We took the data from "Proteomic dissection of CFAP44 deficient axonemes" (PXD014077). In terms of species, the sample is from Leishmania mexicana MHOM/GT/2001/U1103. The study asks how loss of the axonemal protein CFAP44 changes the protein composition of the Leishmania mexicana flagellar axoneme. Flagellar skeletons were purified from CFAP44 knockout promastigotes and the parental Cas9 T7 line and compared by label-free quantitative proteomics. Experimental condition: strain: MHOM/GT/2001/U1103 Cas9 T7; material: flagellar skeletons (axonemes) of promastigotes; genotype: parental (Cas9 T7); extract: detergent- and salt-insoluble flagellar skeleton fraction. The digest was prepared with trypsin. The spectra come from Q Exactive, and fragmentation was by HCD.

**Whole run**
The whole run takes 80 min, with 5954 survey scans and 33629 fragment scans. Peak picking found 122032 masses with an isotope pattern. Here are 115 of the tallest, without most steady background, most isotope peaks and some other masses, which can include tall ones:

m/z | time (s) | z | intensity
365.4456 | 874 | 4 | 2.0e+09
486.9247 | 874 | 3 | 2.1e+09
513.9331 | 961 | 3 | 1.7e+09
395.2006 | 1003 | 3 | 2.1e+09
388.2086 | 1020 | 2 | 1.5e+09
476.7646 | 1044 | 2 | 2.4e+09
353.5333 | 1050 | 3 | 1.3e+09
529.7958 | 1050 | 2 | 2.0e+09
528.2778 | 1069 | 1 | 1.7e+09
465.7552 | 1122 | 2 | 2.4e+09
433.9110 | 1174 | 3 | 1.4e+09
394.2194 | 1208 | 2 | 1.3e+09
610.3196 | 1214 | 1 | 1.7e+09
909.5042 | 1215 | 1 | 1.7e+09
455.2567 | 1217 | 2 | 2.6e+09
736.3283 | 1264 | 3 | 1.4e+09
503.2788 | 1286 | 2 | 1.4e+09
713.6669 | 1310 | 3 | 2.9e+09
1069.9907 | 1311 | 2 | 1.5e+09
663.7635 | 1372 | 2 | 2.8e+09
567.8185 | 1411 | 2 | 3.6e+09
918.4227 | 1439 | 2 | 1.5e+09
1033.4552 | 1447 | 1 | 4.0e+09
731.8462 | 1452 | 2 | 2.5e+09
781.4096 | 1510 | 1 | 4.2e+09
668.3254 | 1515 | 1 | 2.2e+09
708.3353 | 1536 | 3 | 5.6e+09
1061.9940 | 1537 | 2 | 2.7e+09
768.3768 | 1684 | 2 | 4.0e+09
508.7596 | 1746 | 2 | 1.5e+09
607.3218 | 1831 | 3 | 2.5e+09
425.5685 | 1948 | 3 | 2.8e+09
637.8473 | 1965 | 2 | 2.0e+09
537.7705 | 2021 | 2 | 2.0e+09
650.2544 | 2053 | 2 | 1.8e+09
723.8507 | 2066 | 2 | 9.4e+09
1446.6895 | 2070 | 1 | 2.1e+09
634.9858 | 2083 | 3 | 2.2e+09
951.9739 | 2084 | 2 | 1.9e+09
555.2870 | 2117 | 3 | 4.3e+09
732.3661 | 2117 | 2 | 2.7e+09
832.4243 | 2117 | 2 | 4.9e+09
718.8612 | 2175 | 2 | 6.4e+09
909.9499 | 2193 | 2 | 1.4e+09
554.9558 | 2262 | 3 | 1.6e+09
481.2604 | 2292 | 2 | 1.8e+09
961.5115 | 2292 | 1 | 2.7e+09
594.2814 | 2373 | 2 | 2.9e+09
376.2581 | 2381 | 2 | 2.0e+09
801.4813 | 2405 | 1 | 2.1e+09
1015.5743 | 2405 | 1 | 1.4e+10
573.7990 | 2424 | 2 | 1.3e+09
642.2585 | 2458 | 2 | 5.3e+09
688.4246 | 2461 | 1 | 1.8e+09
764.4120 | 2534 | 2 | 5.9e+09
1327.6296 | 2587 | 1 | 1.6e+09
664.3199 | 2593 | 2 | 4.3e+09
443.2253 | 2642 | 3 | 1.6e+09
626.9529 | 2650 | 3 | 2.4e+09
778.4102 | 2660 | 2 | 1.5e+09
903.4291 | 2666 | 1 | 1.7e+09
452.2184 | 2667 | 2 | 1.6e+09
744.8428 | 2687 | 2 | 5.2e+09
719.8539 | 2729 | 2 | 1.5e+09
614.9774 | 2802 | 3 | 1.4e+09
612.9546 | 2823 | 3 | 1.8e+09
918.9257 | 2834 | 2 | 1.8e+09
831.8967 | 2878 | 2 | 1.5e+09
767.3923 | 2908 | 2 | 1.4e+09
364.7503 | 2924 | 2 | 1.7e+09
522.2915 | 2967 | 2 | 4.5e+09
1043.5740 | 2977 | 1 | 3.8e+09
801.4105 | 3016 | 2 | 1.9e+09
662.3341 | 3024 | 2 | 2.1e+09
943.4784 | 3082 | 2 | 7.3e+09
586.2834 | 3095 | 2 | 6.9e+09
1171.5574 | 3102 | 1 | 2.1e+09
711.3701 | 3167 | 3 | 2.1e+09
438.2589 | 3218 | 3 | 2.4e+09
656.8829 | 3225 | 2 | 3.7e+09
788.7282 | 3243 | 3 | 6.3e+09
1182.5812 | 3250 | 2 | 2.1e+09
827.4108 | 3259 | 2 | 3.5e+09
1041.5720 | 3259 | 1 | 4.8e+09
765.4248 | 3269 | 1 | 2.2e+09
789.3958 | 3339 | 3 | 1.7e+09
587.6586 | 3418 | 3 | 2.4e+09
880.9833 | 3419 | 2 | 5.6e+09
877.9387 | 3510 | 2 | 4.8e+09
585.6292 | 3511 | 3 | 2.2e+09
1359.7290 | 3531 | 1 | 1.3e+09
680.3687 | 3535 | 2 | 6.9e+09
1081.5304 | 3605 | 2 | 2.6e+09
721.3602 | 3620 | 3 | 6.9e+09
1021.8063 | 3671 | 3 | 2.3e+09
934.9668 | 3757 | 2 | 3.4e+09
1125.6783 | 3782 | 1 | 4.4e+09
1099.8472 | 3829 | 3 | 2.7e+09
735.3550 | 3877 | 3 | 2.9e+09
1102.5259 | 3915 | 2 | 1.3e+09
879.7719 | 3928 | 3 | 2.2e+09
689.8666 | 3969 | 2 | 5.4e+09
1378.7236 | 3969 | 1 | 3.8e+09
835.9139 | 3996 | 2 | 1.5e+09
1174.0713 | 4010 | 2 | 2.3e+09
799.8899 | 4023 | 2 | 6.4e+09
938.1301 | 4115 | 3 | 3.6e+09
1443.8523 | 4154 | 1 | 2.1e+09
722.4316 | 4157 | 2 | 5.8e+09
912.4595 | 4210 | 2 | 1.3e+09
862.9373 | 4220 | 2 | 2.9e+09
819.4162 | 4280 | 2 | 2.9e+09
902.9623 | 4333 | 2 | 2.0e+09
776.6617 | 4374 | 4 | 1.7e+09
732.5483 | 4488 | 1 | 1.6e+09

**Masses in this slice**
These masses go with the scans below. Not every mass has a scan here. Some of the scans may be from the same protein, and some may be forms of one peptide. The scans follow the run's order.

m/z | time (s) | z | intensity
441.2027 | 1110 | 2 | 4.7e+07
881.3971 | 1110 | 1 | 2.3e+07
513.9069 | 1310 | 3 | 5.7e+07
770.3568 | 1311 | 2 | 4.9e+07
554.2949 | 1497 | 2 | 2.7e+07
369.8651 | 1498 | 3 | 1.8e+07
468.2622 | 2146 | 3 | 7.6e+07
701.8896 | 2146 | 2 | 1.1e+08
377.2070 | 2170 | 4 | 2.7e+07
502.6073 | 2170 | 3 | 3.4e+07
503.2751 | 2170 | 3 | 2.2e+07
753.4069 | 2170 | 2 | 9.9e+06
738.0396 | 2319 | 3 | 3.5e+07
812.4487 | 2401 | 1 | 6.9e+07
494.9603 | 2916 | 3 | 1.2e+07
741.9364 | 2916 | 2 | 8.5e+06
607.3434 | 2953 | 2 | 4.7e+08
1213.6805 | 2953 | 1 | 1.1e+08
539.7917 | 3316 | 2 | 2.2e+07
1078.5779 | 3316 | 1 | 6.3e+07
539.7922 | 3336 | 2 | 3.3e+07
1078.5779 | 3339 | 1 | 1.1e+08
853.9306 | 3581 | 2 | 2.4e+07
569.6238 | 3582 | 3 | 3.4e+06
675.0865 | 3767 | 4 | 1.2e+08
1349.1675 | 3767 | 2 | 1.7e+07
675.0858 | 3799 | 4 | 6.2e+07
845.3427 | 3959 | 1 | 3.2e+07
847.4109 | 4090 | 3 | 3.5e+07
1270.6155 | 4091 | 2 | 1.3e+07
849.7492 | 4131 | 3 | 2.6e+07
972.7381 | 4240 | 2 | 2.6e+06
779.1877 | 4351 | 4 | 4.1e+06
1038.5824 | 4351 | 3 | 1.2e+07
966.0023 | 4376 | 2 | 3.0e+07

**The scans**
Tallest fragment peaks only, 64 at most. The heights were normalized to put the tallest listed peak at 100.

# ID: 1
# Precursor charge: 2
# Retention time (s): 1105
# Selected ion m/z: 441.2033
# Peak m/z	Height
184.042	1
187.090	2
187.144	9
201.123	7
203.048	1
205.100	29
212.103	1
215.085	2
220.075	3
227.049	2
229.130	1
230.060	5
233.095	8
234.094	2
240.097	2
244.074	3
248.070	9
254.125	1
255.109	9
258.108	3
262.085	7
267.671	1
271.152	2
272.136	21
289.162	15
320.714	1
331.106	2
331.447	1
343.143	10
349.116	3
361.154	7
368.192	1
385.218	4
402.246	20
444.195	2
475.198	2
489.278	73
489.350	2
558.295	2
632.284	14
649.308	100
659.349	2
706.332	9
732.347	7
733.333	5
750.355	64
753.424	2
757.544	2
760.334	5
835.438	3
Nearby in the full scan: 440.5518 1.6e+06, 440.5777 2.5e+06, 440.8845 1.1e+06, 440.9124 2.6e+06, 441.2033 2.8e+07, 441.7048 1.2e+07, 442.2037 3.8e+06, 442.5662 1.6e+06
Top candidate: MTC(cam)SLNR, firm
Protein: Paraflagellar rod component (LMXM_36_4230, E9ATK7)
Fragment matches:
289.162,y2
402.246,y3
489.278,y4
649.308,y5
750.355,y6
233.095,b2
271.152,y2-H2O
272.136,y2-NH3
385.218,y3-NH3
632.284,y5-NH3
732.347,y6-H2O
733.333,y6-NH3
215.085,b2-H2O
205.100,a2
201.123,int. SL
220.075,int. C(cam)S-CO
230.060,int. C(cam)S-H2O
244.074,int. TC(cam)-H2O
248.070,int. C(cam)S
262.085,int. TC(cam)
331.106,int. TC(cam)S-H2O
343.143,int. C(cam)SL-H2O
349.116,int. TC(cam)S
361.154,int. C(cam)SL
475.198,int. C(cam)SLN

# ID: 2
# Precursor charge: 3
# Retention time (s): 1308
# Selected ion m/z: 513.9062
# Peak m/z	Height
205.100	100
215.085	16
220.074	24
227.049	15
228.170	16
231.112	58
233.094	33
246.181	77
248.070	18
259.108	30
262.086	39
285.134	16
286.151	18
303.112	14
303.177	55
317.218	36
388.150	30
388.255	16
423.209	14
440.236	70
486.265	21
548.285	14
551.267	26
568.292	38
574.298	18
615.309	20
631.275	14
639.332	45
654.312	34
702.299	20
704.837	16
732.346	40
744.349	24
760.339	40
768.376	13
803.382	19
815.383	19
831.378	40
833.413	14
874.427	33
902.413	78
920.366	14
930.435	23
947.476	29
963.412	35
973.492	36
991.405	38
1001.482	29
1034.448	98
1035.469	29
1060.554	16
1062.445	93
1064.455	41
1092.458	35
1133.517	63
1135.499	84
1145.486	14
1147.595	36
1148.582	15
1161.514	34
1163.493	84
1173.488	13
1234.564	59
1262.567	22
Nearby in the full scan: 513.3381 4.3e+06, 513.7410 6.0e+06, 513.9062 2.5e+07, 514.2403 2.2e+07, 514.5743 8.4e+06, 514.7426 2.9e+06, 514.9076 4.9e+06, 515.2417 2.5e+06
Relative to scan 1, this peptide measures about 658.30 Da heavier. Shared peaks include scan 1's b2. Shifted by that mass: scan 1's y2 to 947.476 (y8 here), y3 to 1060.554 (y9 here), y4 to 1147.595 (y10 here).
Top candidate: MTC(cam)SLNREC(cam)AAVK, firm
Protein: Paraflagellar rod component (LMXM_36_4230, E9ATK7)
Fragment matches:
246.181,y2
317.218,y3
388.255,y4
548.285,y5
947.476,y8
1060.554,y9
1147.595,y10
574.298,y10 2+
654.312,y11 2+
704.837,y12 2+
233.094,b2
228.170,y2-H2O
215.085,b2-H2O
205.100,a2
303.112,int. C(cam)AA

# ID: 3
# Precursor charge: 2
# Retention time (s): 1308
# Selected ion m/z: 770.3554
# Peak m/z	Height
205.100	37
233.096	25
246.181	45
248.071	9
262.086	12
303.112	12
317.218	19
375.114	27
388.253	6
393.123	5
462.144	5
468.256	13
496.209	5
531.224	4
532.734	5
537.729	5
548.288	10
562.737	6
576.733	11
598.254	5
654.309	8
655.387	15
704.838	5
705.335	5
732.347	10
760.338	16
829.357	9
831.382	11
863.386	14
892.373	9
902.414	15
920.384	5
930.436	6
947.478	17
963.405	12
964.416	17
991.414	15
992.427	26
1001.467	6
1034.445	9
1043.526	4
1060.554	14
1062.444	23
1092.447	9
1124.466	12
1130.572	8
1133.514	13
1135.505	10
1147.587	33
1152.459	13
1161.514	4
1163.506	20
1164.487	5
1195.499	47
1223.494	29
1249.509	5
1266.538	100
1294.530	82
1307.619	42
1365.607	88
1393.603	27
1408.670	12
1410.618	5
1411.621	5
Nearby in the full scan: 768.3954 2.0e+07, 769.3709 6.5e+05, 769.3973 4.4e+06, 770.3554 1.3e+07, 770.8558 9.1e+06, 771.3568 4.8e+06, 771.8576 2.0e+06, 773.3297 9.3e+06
Same neutral mass as scan 2, in a different charge state and at about the same time. Recurring here: scan 2's y3, y4, y5, y8, y9, y10, y11 2+ and y12 2+.
Top candidate: MTC(cam)SLNREC(cam)AAVK, firm
Protein: Paraflagellar rod component (LMXM_36_4230, E9ATK7)
Fragment matches:
246.181,y2
317.218,y3
388.253,y4
548.288,y5
947.478,y8
1060.554,y9
1147.587,y10
1307.619,y11
654.309,y11 2+
1408.670,y12
704.838,y12 2+
233.096,b2
393.123,b3
863.386,b7
992.427,b8
1152.459,b9
576.733,b9 2+
1223.494,b10
1294.530,b11
1393.603,b12
1043.526,y9-NH3
375.114,b3-H2O
462.144,b4-H2O
205.100,a2
1124.466,a9
1195.499,a10
1266.538,a11
1365.607,a12
248.071,int. C(cam)S
262.086,int. TC(cam)
303.112,int. C(cam)AA
705.335,y12 2+ isotope

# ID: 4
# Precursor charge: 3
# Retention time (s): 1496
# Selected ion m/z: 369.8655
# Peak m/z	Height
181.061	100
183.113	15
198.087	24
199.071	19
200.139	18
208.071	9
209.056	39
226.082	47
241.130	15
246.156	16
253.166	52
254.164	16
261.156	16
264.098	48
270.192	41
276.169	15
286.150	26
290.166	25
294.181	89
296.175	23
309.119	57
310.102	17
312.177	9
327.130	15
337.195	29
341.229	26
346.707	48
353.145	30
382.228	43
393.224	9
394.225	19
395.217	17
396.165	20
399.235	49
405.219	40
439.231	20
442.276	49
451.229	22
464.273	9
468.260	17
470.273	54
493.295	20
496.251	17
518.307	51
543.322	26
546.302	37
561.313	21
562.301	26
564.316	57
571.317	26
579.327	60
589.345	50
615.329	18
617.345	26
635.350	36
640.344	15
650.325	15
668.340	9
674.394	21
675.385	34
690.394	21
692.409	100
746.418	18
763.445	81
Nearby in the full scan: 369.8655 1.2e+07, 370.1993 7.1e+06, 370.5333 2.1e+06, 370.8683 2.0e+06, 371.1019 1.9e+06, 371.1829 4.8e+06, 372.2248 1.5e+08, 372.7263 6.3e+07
Top candidate: ENTALREFK, firm
Protein: Paraflagellar rod component (LMXM_36_4230, E9ATK7)
Fragment matches:
294.181,y2
579.327,y4
290.166,y4 2+
692.409,y5
346.707,y5 2+
763.445,y6
382.228,y6 2+
276.169,y2-H2O
561.313,y4-H2O
562.301,y4-NH3
674.394,y5-H2O
675.385,y5-NH3
746.418,y6-NH3
226.082,b2-H2O
327.130,b3-H2O
668.340,b6-NH3
341.229,int. ALR
399.235,int. LRE
442.276,int. TALR
470.273,int. ALRE
546.302,int. LREF

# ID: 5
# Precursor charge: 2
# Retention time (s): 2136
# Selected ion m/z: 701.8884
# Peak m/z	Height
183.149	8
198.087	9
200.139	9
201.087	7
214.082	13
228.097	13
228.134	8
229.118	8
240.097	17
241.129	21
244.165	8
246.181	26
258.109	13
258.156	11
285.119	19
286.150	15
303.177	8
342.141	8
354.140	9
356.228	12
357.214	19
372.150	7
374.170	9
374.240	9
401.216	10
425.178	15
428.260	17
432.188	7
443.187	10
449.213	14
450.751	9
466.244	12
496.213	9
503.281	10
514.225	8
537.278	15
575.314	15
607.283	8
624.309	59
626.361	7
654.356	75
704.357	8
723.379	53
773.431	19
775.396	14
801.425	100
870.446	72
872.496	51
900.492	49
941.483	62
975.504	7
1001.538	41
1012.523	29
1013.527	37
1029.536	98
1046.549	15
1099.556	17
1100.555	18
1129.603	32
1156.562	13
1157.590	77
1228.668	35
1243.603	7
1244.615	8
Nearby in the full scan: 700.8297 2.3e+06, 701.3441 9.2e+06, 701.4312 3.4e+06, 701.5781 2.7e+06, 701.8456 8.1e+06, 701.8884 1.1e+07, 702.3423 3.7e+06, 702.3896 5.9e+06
Top candidate: TRVAPEFVEQVK, firm
Protein: Paraflagellar rod component (LMXM_36_4230, E9ATK7)
Fragment matches:
246.181,y2
374.240,y3
503.281,y4
1046.549,y9
258.156,b2
428.260,b4
654.356,b6
801.425,b7
401.216,b7 2+
900.492,b8
450.751,b8 2+
1029.536,b9
1157.590,b10
356.228,y3-H2O
357.214,y3-NH3
241.129,b2-NH3
626.361,a6
773.431,a7
872.496,a8
1001.538,a9
1129.603,a10
200.139,int. QV-CO
228.134,int. QV
229.118,int. VE
240.097,int. EQ-H2O
258.109,int. EQ
374.170,int. PEF
Probably co-isolated: TGSGSAAFVSAYQR, charge 2, m/z 701.34; its peaks: y2 303.177, y3 466.244, y4 537.278, y5 624.309, y6 723.379, y7 870.446, y8 941.483, y9 1012.523, y10 1099.556, y12 1243.603

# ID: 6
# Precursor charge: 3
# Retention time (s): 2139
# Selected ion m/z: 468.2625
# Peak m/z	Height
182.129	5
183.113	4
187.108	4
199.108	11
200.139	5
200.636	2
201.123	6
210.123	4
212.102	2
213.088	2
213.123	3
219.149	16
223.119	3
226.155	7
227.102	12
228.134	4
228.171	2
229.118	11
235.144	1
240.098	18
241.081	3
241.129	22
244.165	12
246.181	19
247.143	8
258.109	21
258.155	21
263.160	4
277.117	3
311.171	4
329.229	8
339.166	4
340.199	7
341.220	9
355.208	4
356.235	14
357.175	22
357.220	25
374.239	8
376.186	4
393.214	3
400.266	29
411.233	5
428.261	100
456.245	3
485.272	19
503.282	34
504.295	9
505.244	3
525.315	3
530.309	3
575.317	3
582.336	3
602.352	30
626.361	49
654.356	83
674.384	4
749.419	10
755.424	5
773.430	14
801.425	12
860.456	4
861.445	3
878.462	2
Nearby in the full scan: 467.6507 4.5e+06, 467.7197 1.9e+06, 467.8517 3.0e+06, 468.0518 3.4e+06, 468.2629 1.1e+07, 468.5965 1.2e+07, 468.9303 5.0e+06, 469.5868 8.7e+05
The same neutral mass as scan 5, at another charge and at about the same time. The peaks in common include scan 5's b2, b4, b6, b7, y2, y3 and y4.
Top candidate: TRVAPEFVEQVK, firm
Protein: Paraflagellar rod component (LMXM_36_4230, E9ATK7)
Fragment matches:
246.181,y2
374.239,y3
503.282,y4
602.352,y5
749.419,y6
878.462,y7
258.155,b2
357.220,b3
428.261,b4
525.315,b5
263.160,b5 2+
654.356,b6
801.425,b7
228.171,y2-H2O
485.272,y4-H2O
860.456,y7-H2O
241.129,b2-NH3
340.199,b3-NH3
411.233,b4-NH3
329.229,a3
400.266,a4
626.361,a6
773.430,a7
199.108,int. PE-CO
200.139,int. QV-CO
201.123,int. VE-CO
219.149,int. FV-CO
227.102,int. PE
228.134,int. QV
229.118,int. VE
240.098,int. EQ-H2O
247.143,int. FV
258.109,int. EQ
277.117,int. EF
339.166,int. VEQ-H2O
357.175,int. VEQ
376.186,int. EFV
456.245,int. VEQV

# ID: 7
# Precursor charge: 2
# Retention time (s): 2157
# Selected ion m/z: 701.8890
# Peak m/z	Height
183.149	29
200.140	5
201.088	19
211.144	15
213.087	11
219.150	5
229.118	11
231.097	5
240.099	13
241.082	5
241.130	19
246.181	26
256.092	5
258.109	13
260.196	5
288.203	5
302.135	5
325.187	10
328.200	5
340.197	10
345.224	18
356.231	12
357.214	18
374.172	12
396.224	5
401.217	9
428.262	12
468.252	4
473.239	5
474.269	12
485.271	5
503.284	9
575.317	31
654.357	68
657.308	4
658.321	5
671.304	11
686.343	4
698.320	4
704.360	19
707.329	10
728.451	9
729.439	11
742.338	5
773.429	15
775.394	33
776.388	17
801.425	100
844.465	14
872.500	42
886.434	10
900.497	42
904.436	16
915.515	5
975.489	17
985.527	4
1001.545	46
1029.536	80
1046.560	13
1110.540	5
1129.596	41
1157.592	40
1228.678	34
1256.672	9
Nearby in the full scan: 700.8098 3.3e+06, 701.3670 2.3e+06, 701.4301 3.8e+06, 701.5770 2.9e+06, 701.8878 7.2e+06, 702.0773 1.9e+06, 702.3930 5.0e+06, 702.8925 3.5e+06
Same precursor as scan 5 and at about the same time. The peaks in common include that scan's b7, b7 2+, b8, b9, b10, y2, y4 and y9.
Top candidate: TRVAPEFVEQVK, firm
Protein: Paraflagellar rod component (LMXM_36_4230, E9ATK7)
Fragment matches:
246.181,y2
503.284,y4
1046.560,y9
428.262,b4
654.357,b6
801.425,b7
401.217,b7 2+
900.497,b8
1029.536,b9
1157.592,b10
1256.672,b11
356.231,y3-H2O
357.214,y3-NH3
485.271,y4-H2O
241.130,b2-NH3
340.197,b3-NH3
773.429,a7
872.500,a8
1001.545,a9
1129.596,a10
229.118,int. VE
240.099,int. EQ-H2O
258.109,int. EQ
374.172,int. PEF
473.239,int. PEFV

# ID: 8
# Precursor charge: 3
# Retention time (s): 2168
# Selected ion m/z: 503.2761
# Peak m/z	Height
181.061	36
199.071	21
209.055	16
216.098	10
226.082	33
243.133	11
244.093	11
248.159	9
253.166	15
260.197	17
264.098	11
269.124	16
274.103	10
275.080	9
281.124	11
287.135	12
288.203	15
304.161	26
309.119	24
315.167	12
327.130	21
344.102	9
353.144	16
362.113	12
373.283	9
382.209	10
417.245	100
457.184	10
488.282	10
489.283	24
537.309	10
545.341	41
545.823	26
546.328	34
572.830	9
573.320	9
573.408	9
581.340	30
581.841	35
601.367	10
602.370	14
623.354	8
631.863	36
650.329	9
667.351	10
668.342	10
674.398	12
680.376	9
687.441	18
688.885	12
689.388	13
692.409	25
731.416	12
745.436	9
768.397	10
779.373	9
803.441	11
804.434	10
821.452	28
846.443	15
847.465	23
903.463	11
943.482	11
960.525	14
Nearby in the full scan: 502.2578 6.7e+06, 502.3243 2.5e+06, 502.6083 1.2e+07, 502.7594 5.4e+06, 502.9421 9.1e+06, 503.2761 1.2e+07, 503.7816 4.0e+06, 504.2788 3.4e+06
Top candidate: ENTALREFKLER picked at isotope +2, firm
Protein: Paraflagellar rod component (LMXM_36_4230, E9ATK7)
Fragment matches:
304.161,y2
417.245,y3
545.341,y4
692.409,y5
821.452,y6
489.283,y7 2+
545.823,y8 2+
581.340,y9 2+
631.863,y10 2+
688.885,y11 2+
244.093,b2
287.135,y2-NH3
674.398,y5-H2O
803.441,y6-H2O
960.525,y7-NH3
537.309,y8-NH3 2+
572.830,y9-NH3 2+
623.354,y10-NH3 2+
680.376,y11-NH3 2+
226.082,b2-H2O
327.130,b3-H2O
667.351,b6-H2O
668.342,b6-NH3
216.098,a2
243.133,int. LE
546.328,y8 2+ isotope
581.841,y9 2+ isotope
689.388,y11 2+ isotope

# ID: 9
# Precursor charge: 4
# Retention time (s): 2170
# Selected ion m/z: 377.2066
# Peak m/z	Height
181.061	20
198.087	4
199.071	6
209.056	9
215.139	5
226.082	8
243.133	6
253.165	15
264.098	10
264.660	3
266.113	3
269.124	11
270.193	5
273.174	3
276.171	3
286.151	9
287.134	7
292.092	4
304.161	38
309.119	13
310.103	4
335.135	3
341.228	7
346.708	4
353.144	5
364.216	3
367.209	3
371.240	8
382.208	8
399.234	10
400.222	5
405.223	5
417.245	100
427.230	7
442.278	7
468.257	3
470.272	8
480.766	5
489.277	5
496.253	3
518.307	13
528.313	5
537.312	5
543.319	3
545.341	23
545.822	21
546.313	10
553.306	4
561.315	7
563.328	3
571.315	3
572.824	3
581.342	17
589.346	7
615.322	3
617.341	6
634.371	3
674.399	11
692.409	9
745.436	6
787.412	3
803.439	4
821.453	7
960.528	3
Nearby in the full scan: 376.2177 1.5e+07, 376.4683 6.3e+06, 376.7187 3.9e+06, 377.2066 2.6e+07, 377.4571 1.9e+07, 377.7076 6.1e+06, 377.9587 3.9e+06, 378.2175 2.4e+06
Against scan 4, this peptide measures about 398.22 Da heavier. Moved by the same mass, divided by the ion's charge: that scan's y2 to 692.409 (y5 here), y4 2+ to 489.277 (y7 2+ here), y5 2+ to 545.822 (y8 2+ here), y6 2+ to 581.342 (y9 2+ here).
Top candidate: ENTALREFKLER, firm
Protein: Paraflagellar rod component (LMXM_36_4230, E9ATK7)
Fragment matches:
304.161,y2
417.245,y3
545.341,y4
273.174,y4 2+
692.409,y5
346.708,y5 2+
821.453,y6
489.277,y7 2+
545.822,y8 2+
364.216,y8 3+
581.342,y9 2+
286.151,y2-H2O
287.134,y2-NH3
399.234,y3-H2O
400.222,y3-NH3
528.313,y4-NH3
264.660,y4-NH3 2+
674.399,y5-H2O
803.439,y6-H2O
960.528,y7-NH3
480.766,y7-NH3 2+
537.312,y8-NH3 2+
572.824,y9-NH3 2+
226.082,b2-H2O
215.139,int. LE-CO
243.133,int. LE
270.193,int. LR
276.171,int. FK
341.228,int. ALR
442.278,int. TALR
470.272,int. ALRE
561.315,int. REFK

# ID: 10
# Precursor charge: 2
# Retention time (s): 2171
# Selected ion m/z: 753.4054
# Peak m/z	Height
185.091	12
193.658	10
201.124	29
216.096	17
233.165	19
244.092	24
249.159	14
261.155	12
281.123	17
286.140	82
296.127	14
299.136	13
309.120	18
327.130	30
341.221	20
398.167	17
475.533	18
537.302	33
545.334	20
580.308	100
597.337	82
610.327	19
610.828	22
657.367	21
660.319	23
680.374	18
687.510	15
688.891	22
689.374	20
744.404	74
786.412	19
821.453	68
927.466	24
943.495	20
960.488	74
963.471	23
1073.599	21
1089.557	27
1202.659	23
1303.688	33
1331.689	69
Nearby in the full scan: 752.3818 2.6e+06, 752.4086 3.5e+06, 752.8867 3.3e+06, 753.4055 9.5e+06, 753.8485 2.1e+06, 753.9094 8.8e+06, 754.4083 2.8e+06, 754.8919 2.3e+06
Top candidate: ENTALREFKLER, firm
Protein: Paraflagellar rod component (LMXM_36_4230, E9ATK7)
Fragment matches:
545.334,y4
821.453,y6
688.891,y11 2+
244.092,b2
1089.557,b9
1202.659,b10
1331.689,b11
1073.599,y8-NH3
537.302,y8-NH3 2+
680.374,y11-NH3 2+
327.130,b3-H2O
398.167,b4-H2O
216.096,a2
744.404,precursor-H2O 2+

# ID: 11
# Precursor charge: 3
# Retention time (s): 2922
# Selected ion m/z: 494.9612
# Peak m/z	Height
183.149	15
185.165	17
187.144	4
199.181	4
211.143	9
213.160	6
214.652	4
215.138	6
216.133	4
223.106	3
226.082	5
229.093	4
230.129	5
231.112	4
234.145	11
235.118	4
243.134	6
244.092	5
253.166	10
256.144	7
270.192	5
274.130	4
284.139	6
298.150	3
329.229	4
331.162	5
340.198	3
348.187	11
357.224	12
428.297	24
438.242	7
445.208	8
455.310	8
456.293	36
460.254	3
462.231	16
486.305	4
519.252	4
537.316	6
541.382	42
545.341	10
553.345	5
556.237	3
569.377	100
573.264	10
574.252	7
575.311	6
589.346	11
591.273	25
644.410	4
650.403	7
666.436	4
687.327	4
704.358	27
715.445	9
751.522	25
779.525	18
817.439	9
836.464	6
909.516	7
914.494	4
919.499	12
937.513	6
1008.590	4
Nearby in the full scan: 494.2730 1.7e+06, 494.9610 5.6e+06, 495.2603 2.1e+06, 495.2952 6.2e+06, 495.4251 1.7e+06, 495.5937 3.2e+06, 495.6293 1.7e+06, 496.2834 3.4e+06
Top candidate: IRSVLPLIENNSK, firm
Protein: Paraflagellar rod component (LMXM_36_4230, E9ATK7)
Fragment matches:
234.145,y2
348.187,y3
462.231,y4
591.273,y5
704.358,y6
817.439,y7
914.494,y8
270.192,b2
357.224,b3
456.293,b4
569.377,b5
666.436,b6
216.133,y2-H2O
331.162,y3-NH3
445.208,y4-NH3
223.106,y4-NH3 2+
573.264,y5-H2O
574.252,y5-NH3
687.327,y6-NH3
253.166,b2-NH3
340.198,b3-NH3
329.229,a3
428.297,a4
541.382,a5
183.149,int. LP-CO
185.165,int. VL-CO
211.143,int. LP
213.160,int. VL
215.138,int. IE-CO
226.082,int. EN-H2O
229.093,int. NN
243.134,int. IE
244.092,int. EN

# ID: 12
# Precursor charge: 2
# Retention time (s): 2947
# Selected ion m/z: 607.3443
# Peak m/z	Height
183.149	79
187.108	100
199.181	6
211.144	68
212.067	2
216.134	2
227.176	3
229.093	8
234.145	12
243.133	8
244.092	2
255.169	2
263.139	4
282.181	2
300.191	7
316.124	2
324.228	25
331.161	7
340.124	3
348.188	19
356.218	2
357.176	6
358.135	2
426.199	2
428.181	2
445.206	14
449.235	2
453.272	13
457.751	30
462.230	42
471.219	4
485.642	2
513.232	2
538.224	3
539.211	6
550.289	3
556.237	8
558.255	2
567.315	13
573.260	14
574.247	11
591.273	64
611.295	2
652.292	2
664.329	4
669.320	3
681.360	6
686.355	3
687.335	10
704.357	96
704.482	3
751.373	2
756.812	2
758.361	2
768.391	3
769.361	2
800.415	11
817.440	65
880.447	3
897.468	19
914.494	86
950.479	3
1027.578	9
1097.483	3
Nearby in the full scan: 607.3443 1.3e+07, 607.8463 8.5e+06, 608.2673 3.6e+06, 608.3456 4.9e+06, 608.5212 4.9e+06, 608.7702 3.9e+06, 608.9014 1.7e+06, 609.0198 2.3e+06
Compared with scan 11, the neutral mass is about 269.19 Da lighter. Recurring here: that scan's y2, y3, y4, y5, y6, y7 and y8. Moved by the same mass: scan 11's b4 to 187.108 (b2 here), b5 to 300.191 (b3 here).
Top candidate: SVLPLIENNSK, firm
Protein: Paraflagellar rod component (LMXM_36_4230, E9ATK7)
Fragment matches:
234.145,y2
348.188,y3
462.230,y4
591.273,y5
704.357,y6
817.440,y7
914.494,y8
457.751,y8 2+
1027.578,y9
187.108,b2
300.191,b3
216.134,y2-H2O
331.161,y3-NH3
445.206,y4-NH3
573.260,y5-H2O
574.247,y5-NH3
687.335,y6-NH3
800.415,y7-NH3
897.468,y8-NH3
449.235,y8-NH3 2+
282.181,b3-H2O
183.149,int. LP-CO
199.181,int. LI-CO
211.144,int. LP
227.176,int. LI
229.093,int. NN
243.133,int. IE
244.092,int. EN
316.124,int. NNS
324.228,int. LPL
340.124,int. ENN-H2O
356.218,int. LIE
357.176,int. IEN
358.135,int. ENN
453.272,int. PLIE
471.219,int. IENN
567.315,int. PLIEN
681.360,int. PLIENN

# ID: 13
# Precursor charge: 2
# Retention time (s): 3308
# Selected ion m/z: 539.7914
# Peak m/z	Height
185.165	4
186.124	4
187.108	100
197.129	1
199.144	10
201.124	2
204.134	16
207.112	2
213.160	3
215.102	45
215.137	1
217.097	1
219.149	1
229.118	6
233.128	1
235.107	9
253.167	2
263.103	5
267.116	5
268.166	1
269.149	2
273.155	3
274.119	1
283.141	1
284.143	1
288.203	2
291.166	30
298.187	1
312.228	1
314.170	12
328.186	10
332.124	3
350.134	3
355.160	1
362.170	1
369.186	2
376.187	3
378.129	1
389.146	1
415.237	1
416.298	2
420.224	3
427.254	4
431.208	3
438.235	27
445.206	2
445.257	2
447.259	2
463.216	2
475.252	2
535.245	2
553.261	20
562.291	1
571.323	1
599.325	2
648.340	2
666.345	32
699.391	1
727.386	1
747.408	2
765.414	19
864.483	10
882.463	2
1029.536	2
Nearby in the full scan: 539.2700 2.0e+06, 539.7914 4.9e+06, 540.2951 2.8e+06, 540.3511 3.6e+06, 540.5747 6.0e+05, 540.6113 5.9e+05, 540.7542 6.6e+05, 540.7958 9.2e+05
Top candidate: DVVVLDFSGK, firm
Protein: Paraflagellar rod component (LMXM_36_4230, E9ATK7)
Fragment matches:
204.134,y2
291.166,y3
438.235,y4
553.261,y5
666.345,y6
765.414,y7
864.483,y8
215.102,b2
314.170,b3
186.124,y2-H2O
273.155,y3-H2O
420.224,y4-H2O
535.245,y5-H2O
648.340,y6-H2O
747.408,y7-H2O
187.108,a2
185.165,int. VL-CO
199.144,int. VV
201.124,int. LD-CO
207.112,int. FS-CO
213.160,int. VL
217.097,int. FS-H2O
229.118,int. LD
235.107,int. FS
263.103,int. DF
312.228,int. VVL
328.186,int. VLD
332.124,int. DFS-H2O
350.134,int. DFS
376.187,int. LDF
427.254,int. VVLD
463.216,int. LDFS
475.252,int. VLDF

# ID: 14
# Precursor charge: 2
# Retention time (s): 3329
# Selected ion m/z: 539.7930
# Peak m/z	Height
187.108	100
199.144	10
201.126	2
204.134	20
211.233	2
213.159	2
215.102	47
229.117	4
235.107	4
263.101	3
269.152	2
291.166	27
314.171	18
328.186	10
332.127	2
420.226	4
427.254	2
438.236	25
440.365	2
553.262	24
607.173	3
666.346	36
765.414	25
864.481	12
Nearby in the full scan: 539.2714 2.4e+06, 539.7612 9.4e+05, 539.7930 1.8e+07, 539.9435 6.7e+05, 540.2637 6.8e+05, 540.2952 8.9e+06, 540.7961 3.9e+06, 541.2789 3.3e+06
The same precursor as scan 13 and at about the same time. The peaks in common include that scan's b3, y2, y3, y4, y5, y6, y7 and y8.
Top candidate: DVVVLDFSGK, firm
Protein: Paraflagellar rod component (LMXM_36_4230, E9ATK7)
Fragment matches:
204.134,y2
291.166,y3
438.236,y4
553.262,y5
666.346,y6
765.414,y7
864.481,y8
215.102,b2
314.171,b3
420.226,y4-H2O
187.108,a2
199.144,int. VV
213.159,int. VL
229.117,int. LD
235.107,int. FS
263.101,int. DF
328.186,int. VLD
427.254,int. VVLD

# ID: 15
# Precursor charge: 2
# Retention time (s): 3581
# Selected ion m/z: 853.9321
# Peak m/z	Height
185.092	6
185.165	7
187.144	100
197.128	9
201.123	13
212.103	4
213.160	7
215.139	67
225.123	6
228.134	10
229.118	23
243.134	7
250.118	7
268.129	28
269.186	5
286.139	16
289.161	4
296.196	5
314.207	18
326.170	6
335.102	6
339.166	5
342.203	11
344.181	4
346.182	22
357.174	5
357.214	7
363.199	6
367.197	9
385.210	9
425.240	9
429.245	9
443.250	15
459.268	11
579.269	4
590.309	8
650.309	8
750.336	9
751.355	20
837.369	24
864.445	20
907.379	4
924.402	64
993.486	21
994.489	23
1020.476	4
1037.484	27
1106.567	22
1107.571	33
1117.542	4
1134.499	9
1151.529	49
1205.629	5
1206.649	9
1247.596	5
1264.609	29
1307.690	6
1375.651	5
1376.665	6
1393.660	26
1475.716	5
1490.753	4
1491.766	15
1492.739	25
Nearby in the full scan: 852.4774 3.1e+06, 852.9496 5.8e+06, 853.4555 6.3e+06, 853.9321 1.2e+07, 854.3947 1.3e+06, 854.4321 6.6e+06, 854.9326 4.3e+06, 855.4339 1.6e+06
Top candidate: TIVELNLSSC(cam)MIGNR, firm
Protein: Paraflagellar rod component (LMXM_36_4230, E9ATK7)
Fragment matches:
289.161,y2
346.182,y3
459.268,y4
590.309,y5
750.336,y6
837.369,y7
924.402,y8
1037.484,y9
1151.529,y10
1264.609,y11
1393.660,y12
1492.739,y13
215.139,b2
314.207,b3
443.250,b4
1117.542,b10
907.379,y8-NH3
1134.499,y10-NH3
1247.596,y11-NH3
1375.651,y12-H2O
197.128,b2-H2O
296.196,b3-H2O
425.240,b4-H2O
187.144,a2
185.165,int. IV-CO
201.123,int. LS
213.160,int. IV
225.123,int. EL-H2O
228.134,int. LN
229.118,int. VE
243.134,int. EL
335.102,int. SSC(cam)
339.166,int. ELN-H2O
342.203,int. IVE
357.174,int. ELN
1376.665,y12-H2O isotope
Probably co-isolated: TIPSTVLEITASESTR, charge 2, m/z 852.95; its peaks: y3 363.199, y5 579.269, y6 650.309, y7 751.355, y8 864.445, y9 993.486, y10 1106.567, y11 1205.629

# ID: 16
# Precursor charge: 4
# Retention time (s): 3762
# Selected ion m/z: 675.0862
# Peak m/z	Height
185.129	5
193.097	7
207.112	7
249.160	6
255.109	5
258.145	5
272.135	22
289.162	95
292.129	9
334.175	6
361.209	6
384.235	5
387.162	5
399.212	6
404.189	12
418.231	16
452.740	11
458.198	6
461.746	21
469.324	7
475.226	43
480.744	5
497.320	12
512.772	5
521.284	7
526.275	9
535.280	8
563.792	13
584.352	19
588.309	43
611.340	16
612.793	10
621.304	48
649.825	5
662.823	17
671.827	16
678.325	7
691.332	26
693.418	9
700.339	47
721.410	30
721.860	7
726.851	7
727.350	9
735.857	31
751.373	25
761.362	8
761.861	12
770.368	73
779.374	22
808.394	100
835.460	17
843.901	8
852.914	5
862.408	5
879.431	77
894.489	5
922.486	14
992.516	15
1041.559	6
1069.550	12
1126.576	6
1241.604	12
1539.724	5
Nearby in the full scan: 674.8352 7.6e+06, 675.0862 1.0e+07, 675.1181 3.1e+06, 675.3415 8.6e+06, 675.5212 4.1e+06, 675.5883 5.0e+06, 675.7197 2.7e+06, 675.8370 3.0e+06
Top candidate: RLNLSHNSFGDTGASFLAGYLADNR picked at isotope +1, firm
Protein: Paraflagellar rod component (LMXM_36_4230, E9ATK7)
Fragment matches:
289.162,y2
404.189,y3
475.226,y4
588.309,y5
751.373,y6
808.394,y7
879.431,y8
992.516,y9
384.235,b3
497.320,b4
249.160,b4 2+
584.352,b5
721.410,b6
361.209,b6 2+
835.460,b7
418.231,b7 2+
922.486,b8
461.746,b8 2+
1069.550,b9
535.280,b9 2+
1126.576,b10
563.792,b10 2+
1241.604,b11
621.304,b11 2+
671.827,b12 2+
700.339,b13 2+
735.857,b14 2+
779.374,b15 2+
852.914,b16 2+
272.135,y2-NH3
387.162,y3-NH3
458.198,y4-NH3
862.408,y8-NH3
452.740,b8-H2O 2+
526.275,b9-H2O 2+
612.793,b11-NH3 2+
662.823,b12-H2O 2+
691.332,b13-H2O 2+
726.851,b14-H2O 2+
727.350,b14-NH3 2+
1539.724,b15-H2O
770.368,b15-H2O 2+
843.901,b16-H2O 2+
469.324,a4
693.418,a6
894.489,a8
1041.559,a9
185.129,int. LA
292.129,int. SFG
334.175,int. GYL

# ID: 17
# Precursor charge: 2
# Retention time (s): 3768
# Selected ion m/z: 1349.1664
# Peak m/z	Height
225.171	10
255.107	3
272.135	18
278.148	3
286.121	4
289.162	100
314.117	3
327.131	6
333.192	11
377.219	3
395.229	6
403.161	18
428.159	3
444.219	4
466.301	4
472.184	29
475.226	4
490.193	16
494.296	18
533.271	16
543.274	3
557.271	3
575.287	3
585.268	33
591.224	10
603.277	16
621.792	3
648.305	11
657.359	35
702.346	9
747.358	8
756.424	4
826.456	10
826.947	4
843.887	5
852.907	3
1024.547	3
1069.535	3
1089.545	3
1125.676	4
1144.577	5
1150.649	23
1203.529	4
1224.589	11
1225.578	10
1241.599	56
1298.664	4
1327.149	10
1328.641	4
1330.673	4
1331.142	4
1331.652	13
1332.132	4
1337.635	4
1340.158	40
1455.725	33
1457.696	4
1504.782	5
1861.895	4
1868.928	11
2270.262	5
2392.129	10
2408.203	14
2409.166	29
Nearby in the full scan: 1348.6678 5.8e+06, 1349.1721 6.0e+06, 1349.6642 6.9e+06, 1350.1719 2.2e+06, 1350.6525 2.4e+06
Top candidate: RLNLSHNSFGDTGASFLAGYLADNR picked at isotope +1, good
Protein: Paraflagellar rod component (LMXM_36_4230, E9ATK7)
Fragment matches:
289.162,y2
475.226,y4
1455.725,y14
1241.599,b11
852.907,b16 2+
272.135,y2-NH3
1337.635,y13-NH3
1224.589,b11-NH3
1340.158,precursor-NH3 2+

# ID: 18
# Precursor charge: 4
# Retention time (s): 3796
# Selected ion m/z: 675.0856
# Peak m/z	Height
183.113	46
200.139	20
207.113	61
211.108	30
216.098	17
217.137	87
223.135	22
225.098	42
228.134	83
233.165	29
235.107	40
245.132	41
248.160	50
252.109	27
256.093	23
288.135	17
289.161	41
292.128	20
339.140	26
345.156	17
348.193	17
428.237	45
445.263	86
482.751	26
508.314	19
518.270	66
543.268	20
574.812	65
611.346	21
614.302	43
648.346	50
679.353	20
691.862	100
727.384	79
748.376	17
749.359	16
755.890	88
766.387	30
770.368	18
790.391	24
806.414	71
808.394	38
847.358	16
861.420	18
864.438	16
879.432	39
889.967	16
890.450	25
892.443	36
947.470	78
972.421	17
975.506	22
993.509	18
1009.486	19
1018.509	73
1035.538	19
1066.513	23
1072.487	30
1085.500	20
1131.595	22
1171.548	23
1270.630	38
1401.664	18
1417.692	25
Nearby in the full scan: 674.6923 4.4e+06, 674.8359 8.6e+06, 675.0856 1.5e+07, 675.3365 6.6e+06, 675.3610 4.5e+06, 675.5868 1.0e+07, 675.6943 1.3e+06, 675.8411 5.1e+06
Top candidate: unassigned

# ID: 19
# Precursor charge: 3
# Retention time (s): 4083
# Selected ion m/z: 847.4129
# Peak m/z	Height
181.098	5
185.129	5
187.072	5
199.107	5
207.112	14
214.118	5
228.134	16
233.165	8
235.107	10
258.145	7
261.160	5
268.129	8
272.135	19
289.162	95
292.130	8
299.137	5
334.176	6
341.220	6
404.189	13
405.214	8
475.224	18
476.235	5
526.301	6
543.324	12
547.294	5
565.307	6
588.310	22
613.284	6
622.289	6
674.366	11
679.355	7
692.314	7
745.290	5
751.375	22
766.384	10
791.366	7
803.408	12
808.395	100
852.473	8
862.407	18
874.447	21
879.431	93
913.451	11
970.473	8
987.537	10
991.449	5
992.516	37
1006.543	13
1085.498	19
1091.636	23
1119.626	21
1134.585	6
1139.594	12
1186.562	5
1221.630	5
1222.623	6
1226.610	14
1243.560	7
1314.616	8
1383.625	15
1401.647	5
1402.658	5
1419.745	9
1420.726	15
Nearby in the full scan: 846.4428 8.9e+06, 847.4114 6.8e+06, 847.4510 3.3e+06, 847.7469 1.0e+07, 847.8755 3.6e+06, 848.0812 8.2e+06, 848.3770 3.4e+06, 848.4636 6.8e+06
Top candidate: LNLSHNSFGDTGASFLAGYLADNR, firm
Protein: Paraflagellar rod component (LMXM_36_4230, E9ATK7)
Fragment matches:
289.162,y2
404.189,y3
475.224,y4
588.310,y5
751.375,y6
808.395,y7
879.431,y8
992.516,y9
1139.594,y10
1226.610,y11
228.134,b2
341.220,b3
565.307,b5
679.355,b6
766.384,b7
913.451,b8
970.473,b9
1085.498,b10
1186.562,b11
1243.560,b12
622.289,b12 2+
1314.616,b13
1401.647,b14
272.135,y2-NH3
791.366,y7-NH3
862.407,y8-NH3
547.294,b5-H2O
613.284,b12-H2O 2+
1383.625,b14-H2O
692.314,b14-H2O 2+
185.129,int. LA
187.072,int. AD
207.112,int. SF-CO
233.165,int. FL-CO
235.107,int. SF
261.160,int. FL
292.130,int. SFG
334.176,int. GYL
405.214,int. LAGY
1402.658,b14 isotope

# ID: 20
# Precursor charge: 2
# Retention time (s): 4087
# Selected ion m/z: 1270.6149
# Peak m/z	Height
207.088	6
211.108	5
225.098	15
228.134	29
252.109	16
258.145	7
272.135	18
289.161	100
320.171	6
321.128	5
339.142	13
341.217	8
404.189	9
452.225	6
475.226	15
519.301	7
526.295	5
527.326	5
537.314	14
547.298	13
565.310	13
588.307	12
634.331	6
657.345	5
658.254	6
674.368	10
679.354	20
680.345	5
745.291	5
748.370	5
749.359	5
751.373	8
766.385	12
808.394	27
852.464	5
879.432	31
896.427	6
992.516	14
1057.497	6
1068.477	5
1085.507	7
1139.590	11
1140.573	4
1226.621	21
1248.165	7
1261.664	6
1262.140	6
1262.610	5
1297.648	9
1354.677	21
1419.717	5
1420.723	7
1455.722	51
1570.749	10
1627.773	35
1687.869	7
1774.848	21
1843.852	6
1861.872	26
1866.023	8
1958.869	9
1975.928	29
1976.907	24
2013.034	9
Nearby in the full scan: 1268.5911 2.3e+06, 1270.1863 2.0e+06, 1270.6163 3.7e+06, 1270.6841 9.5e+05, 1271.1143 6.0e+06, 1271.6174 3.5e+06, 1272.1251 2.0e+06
The same neutral mass as scan 19, at another charge and at about the same time. The peaks in common include scan 19's y4, y5, y6, y7, y8, y9, y10 and y11.
Top candidate: LNLSHNSFGDTGASFLAGYLADNR, firm
Protein: Paraflagellar rod component (LMXM_36_4230, E9ATK7)
Fragment matches:
289.161,y2
404.189,y3
475.226,y4
588.307,y5
751.373,y6
808.394,y7
879.432,y8
992.516,y9
1139.590,y10
1226.621,y11
1297.648,y12
1354.677,y13
1455.722,y14
1570.749,y15
1627.773,y16
1774.848,y17
1861.872,y18
1975.928,y19
228.134,b2
341.217,b3
565.310,b5
679.354,b6
766.385,b7
1085.507,b10
272.135,y2-NH3
1843.852,y18-H2O
211.108,b2-NH3
547.298,b5-H2O
748.370,b7-H2O
749.359,b7-NH3
896.427,b8-NH3
1068.477,b10-NH3
537.314,a5
207.088,int. SH-H2O
225.098,int. SH
252.109,int. HN
321.128,int. SHN-H2O
339.142,int. SHN
452.225,int. NLSH

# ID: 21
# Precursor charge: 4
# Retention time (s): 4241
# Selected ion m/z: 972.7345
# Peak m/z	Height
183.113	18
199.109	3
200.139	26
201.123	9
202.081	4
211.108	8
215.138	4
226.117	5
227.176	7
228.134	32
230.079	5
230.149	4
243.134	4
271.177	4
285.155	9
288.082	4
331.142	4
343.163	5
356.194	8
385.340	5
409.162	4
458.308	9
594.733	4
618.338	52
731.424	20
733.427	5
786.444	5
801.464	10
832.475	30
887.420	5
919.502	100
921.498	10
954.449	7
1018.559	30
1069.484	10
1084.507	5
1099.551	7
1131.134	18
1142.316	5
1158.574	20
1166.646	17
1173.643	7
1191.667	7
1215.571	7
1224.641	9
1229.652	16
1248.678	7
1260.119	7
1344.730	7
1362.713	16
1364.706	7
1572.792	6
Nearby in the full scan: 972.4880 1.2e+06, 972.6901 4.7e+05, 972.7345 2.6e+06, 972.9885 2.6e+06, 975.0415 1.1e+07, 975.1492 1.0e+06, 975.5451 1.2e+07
Top candidate: LNDGDASLTKIELSN(deam)PDEERVIDDQTVSTIC(cam)AVLR, fair; LNDGDASLTKIELSNPDEERVIDDQTVSTIC(cam)AVLR picked at isotope +1, speculative
Protein: Paraflagellar rod component (LMXM_36_4230, E9ATK7)
Fragment matches for the first candidate:
458.308,y4
618.338,y5
731.424,y6
832.475,y7
919.502,y8
1018.559,y9
1362.713,y12
1158.574,y20 2+
228.134,b2
343.163,b3
887.420,b9
1572.792,b15
271.177,y2-NH3
1229.652,y11-H2O
211.108,b2-NH3
200.139,a2
183.113,int. SL-H2O
201.123,int. SL
202.081,int. ND-CO
215.138,int. LT
230.079,int. ND
230.149,int. TK
243.134,int. IE
288.082,int. DGD
331.142,int. C(cam)AV

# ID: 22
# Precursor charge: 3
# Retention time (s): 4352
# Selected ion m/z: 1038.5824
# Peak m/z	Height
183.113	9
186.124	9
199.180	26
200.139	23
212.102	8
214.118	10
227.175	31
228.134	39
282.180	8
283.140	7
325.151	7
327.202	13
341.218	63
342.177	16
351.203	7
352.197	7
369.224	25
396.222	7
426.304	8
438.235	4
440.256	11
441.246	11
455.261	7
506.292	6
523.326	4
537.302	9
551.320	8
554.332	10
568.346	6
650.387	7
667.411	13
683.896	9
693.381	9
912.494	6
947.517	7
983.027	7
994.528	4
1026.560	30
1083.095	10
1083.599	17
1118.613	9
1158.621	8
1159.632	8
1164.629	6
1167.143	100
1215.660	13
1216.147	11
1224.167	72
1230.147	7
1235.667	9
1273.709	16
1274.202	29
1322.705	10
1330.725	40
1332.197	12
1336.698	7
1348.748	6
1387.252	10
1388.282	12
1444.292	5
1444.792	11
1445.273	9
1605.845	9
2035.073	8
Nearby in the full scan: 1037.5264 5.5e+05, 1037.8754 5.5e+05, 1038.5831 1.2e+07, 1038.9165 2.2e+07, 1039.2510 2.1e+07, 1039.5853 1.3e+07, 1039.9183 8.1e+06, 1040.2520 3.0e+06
Top candidate: ILNINVNPAISAASIQEIAGLAMVNRAPPR, good
Protein: Paraflagellar rod component (LMXM_36_4230, E9ATK7)
Fragment matches:
369.224,y3
440.256,y4
947.517,y18 2+
983.027,y19 2+
1026.560,y20 2+
1083.095,y21 2+
1118.613,y22 2+
1167.143,y23 2+
1224.167,y24 2+
1273.709,y25 2+
1330.725,y26 2+
1387.252,y27 2+
1444.292,y28 2+
227.175,b2
341.218,b3
568.346,b5
667.411,b6
352.197,y3-NH3
693.381,y6-NH3
994.528,y9-NH3
1164.629,y11-NH3
1235.667,y12-NH3
1348.748,y13-NH3
1605.845,y15-NH3
2035.073,y20-NH3
1158.621,y23-NH3 2+
1215.660,y24-NH3 2+
551.320,b5-NH3
650.387,b6-NH3
199.180,a2
186.124,int. NV-CO
200.139,int. LN-CO
212.102,int. NP
214.118,int. NV
228.134,int. LN
282.180,int. PAI
283.140,int. NPA
327.202,int. INV
342.177,int. NIN
396.222,int. NPAI
441.246,int. NINV
455.261,int. LNIN
1083.599,y21 2+ isotope
1274.202,y25 2+ isotope
1444.792,y28 2+ isotope

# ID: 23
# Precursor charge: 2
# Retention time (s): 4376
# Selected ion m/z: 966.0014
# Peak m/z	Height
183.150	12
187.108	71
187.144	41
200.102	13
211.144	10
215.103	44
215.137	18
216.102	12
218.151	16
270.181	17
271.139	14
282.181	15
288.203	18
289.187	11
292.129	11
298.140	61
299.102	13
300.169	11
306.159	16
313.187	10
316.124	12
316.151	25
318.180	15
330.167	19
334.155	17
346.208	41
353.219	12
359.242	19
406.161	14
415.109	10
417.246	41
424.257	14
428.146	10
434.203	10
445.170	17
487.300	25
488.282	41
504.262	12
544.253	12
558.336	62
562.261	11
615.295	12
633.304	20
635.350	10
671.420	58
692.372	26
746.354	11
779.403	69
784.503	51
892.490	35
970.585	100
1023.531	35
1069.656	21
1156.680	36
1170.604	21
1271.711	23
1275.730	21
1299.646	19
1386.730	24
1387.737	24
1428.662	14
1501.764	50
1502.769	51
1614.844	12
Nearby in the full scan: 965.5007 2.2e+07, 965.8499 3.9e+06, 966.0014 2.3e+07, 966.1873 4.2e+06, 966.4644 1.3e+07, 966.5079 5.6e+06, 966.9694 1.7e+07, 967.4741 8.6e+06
Top candidate: DVTLDDDSVWLLAQALR picked at isotope +1, firm
Protein: Paraflagellar rod component (LMXM_36_4230, E9ATK7)
Fragment matches:
288.203,y2
359.242,y3
487.300,y4
558.336,y5
671.420,y6
784.503,y7
970.585,y8
1069.656,y9
1156.680,y10
1271.711,y11
1386.730,y12
1501.764,y13
1614.844,y14
215.103,b2
316.151,b3
298.140,b3-H2O
187.108,a2
187.144,int. TL-CO
200.102,int. AQ
215.137,int. TL
271.139,int. AQA
300.169,int. WL
313.187,int. LAQ
330.167,int. TLD
1387.737,y12 isotope
1502.769,y13 isotope

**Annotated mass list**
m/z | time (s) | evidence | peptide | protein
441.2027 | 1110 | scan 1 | MTC(cam)SLNR | Paraflagellar rod component (E9ATK7)
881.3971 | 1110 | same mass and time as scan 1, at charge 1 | MTC(cam)SLNR | Paraflagellar rod component (E9ATK7)
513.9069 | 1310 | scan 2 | MTC(cam)SLNREC(cam)AAVK | Paraflagellar rod component (E9ATK7)
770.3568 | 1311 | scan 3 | MTC(cam)SLNREC(cam)AAVK | Paraflagellar rod component (E9ATK7)
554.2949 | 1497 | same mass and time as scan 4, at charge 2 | ENTALREFK | Paraflagellar rod component (E9ATK7)
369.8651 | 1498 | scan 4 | ENTALREFK | Paraflagellar rod component (E9ATK7)
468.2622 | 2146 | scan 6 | TRVAPEFVEQVK | Paraflagellar rod component (E9ATK7)
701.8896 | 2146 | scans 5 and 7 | TRVAPEFVEQVK | Paraflagellar rod component (E9ATK7)
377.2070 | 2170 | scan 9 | ENTALREFKLER | Paraflagellar rod component (E9ATK7)
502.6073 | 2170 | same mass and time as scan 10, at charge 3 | ENTALREFKLER | Paraflagellar rod component (E9ATK7)
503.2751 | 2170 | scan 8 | ENTALREFKLER picked at isotope +2 | Paraflagellar rod component (E9ATK7)
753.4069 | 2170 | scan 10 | ENTALREFKLER | Paraflagellar rod component (E9ATK7)
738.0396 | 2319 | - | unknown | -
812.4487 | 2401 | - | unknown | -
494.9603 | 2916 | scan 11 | IRSVLPLIENNSK | Paraflagellar rod component (E9ATK7)
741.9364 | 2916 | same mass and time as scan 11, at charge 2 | IRSVLPLIENNSK | Paraflagellar rod component (E9ATK7)
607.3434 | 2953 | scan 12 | SVLPLIENNSK | Paraflagellar rod component (E9ATK7)
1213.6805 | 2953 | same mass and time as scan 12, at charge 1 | SVLPLIENNSK | Paraflagellar rod component (E9ATK7)
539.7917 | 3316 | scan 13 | DVVVLDFSGK | Paraflagellar rod component (E9ATK7)
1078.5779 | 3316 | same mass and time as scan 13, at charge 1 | DVVVLDFSGK | Paraflagellar rod component (E9ATK7)
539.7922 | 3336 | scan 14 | DVVVLDFSGK | Paraflagellar rod component (E9ATK7)
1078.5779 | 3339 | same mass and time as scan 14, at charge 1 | DVVVLDFSGK | Paraflagellar rod component (E9ATK7)
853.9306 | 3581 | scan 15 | TIVELNLSSC(cam)MIGNR | Paraflagellar rod component (E9ATK7)
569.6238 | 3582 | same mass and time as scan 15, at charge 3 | TIVELNLSSC(cam)MIGNR | Paraflagellar rod component (E9ATK7)
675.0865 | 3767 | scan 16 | RLNLSHNSFGDTGASFLAGYLADNR picked at isotope +1 | Paraflagellar rod component (E9ATK7)
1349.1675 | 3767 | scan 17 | RLNLSHNSFGDTGASFLAGYLADNR picked at isotope +1 | Paraflagellar rod component (E9ATK7)
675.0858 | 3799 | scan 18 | unknown | -
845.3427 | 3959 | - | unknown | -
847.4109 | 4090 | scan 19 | LNLSHNSFGDTGASFLAGYLADNR | Paraflagellar rod component (E9ATK7)
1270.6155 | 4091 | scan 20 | LNLSHNSFGDTGASFLAGYLADNR | Paraflagellar rod component (E9ATK7)
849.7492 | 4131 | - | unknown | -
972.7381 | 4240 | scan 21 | LNDGDASLTKIELSN(deam)PDEERVIDDQTVSTIC(cam)AVLR (uncertain) | Paraflagellar rod component (E9ATK7)
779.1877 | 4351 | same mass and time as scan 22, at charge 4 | ILNINVNPAISAASIQEIAGLAMVNRAPPR | Paraflagellar rod component (E9ATK7)
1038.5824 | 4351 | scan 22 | ILNINVNPAISAASIQEIAGLAMVNRAPPR | Paraflagellar rod component (E9ATK7)
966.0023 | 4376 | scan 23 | DVTLDDDSVWLLAQALR picked at isotope +1 | Paraflagellar rod component (E9ATK7)

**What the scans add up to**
- Scans 1, 2, 3, 4, 5, 6, 7, 8, 9, 10, 11, 12, 13, 14, 15, 16, 17, 19, 20, 21, 22 and 23: 14 peptides of Paraflagellar rod component (LMXM_36_4230, E9ATK7). These scans cover residues 416-485, 492-531, 570-606 and 612-646 of its 1079 residues.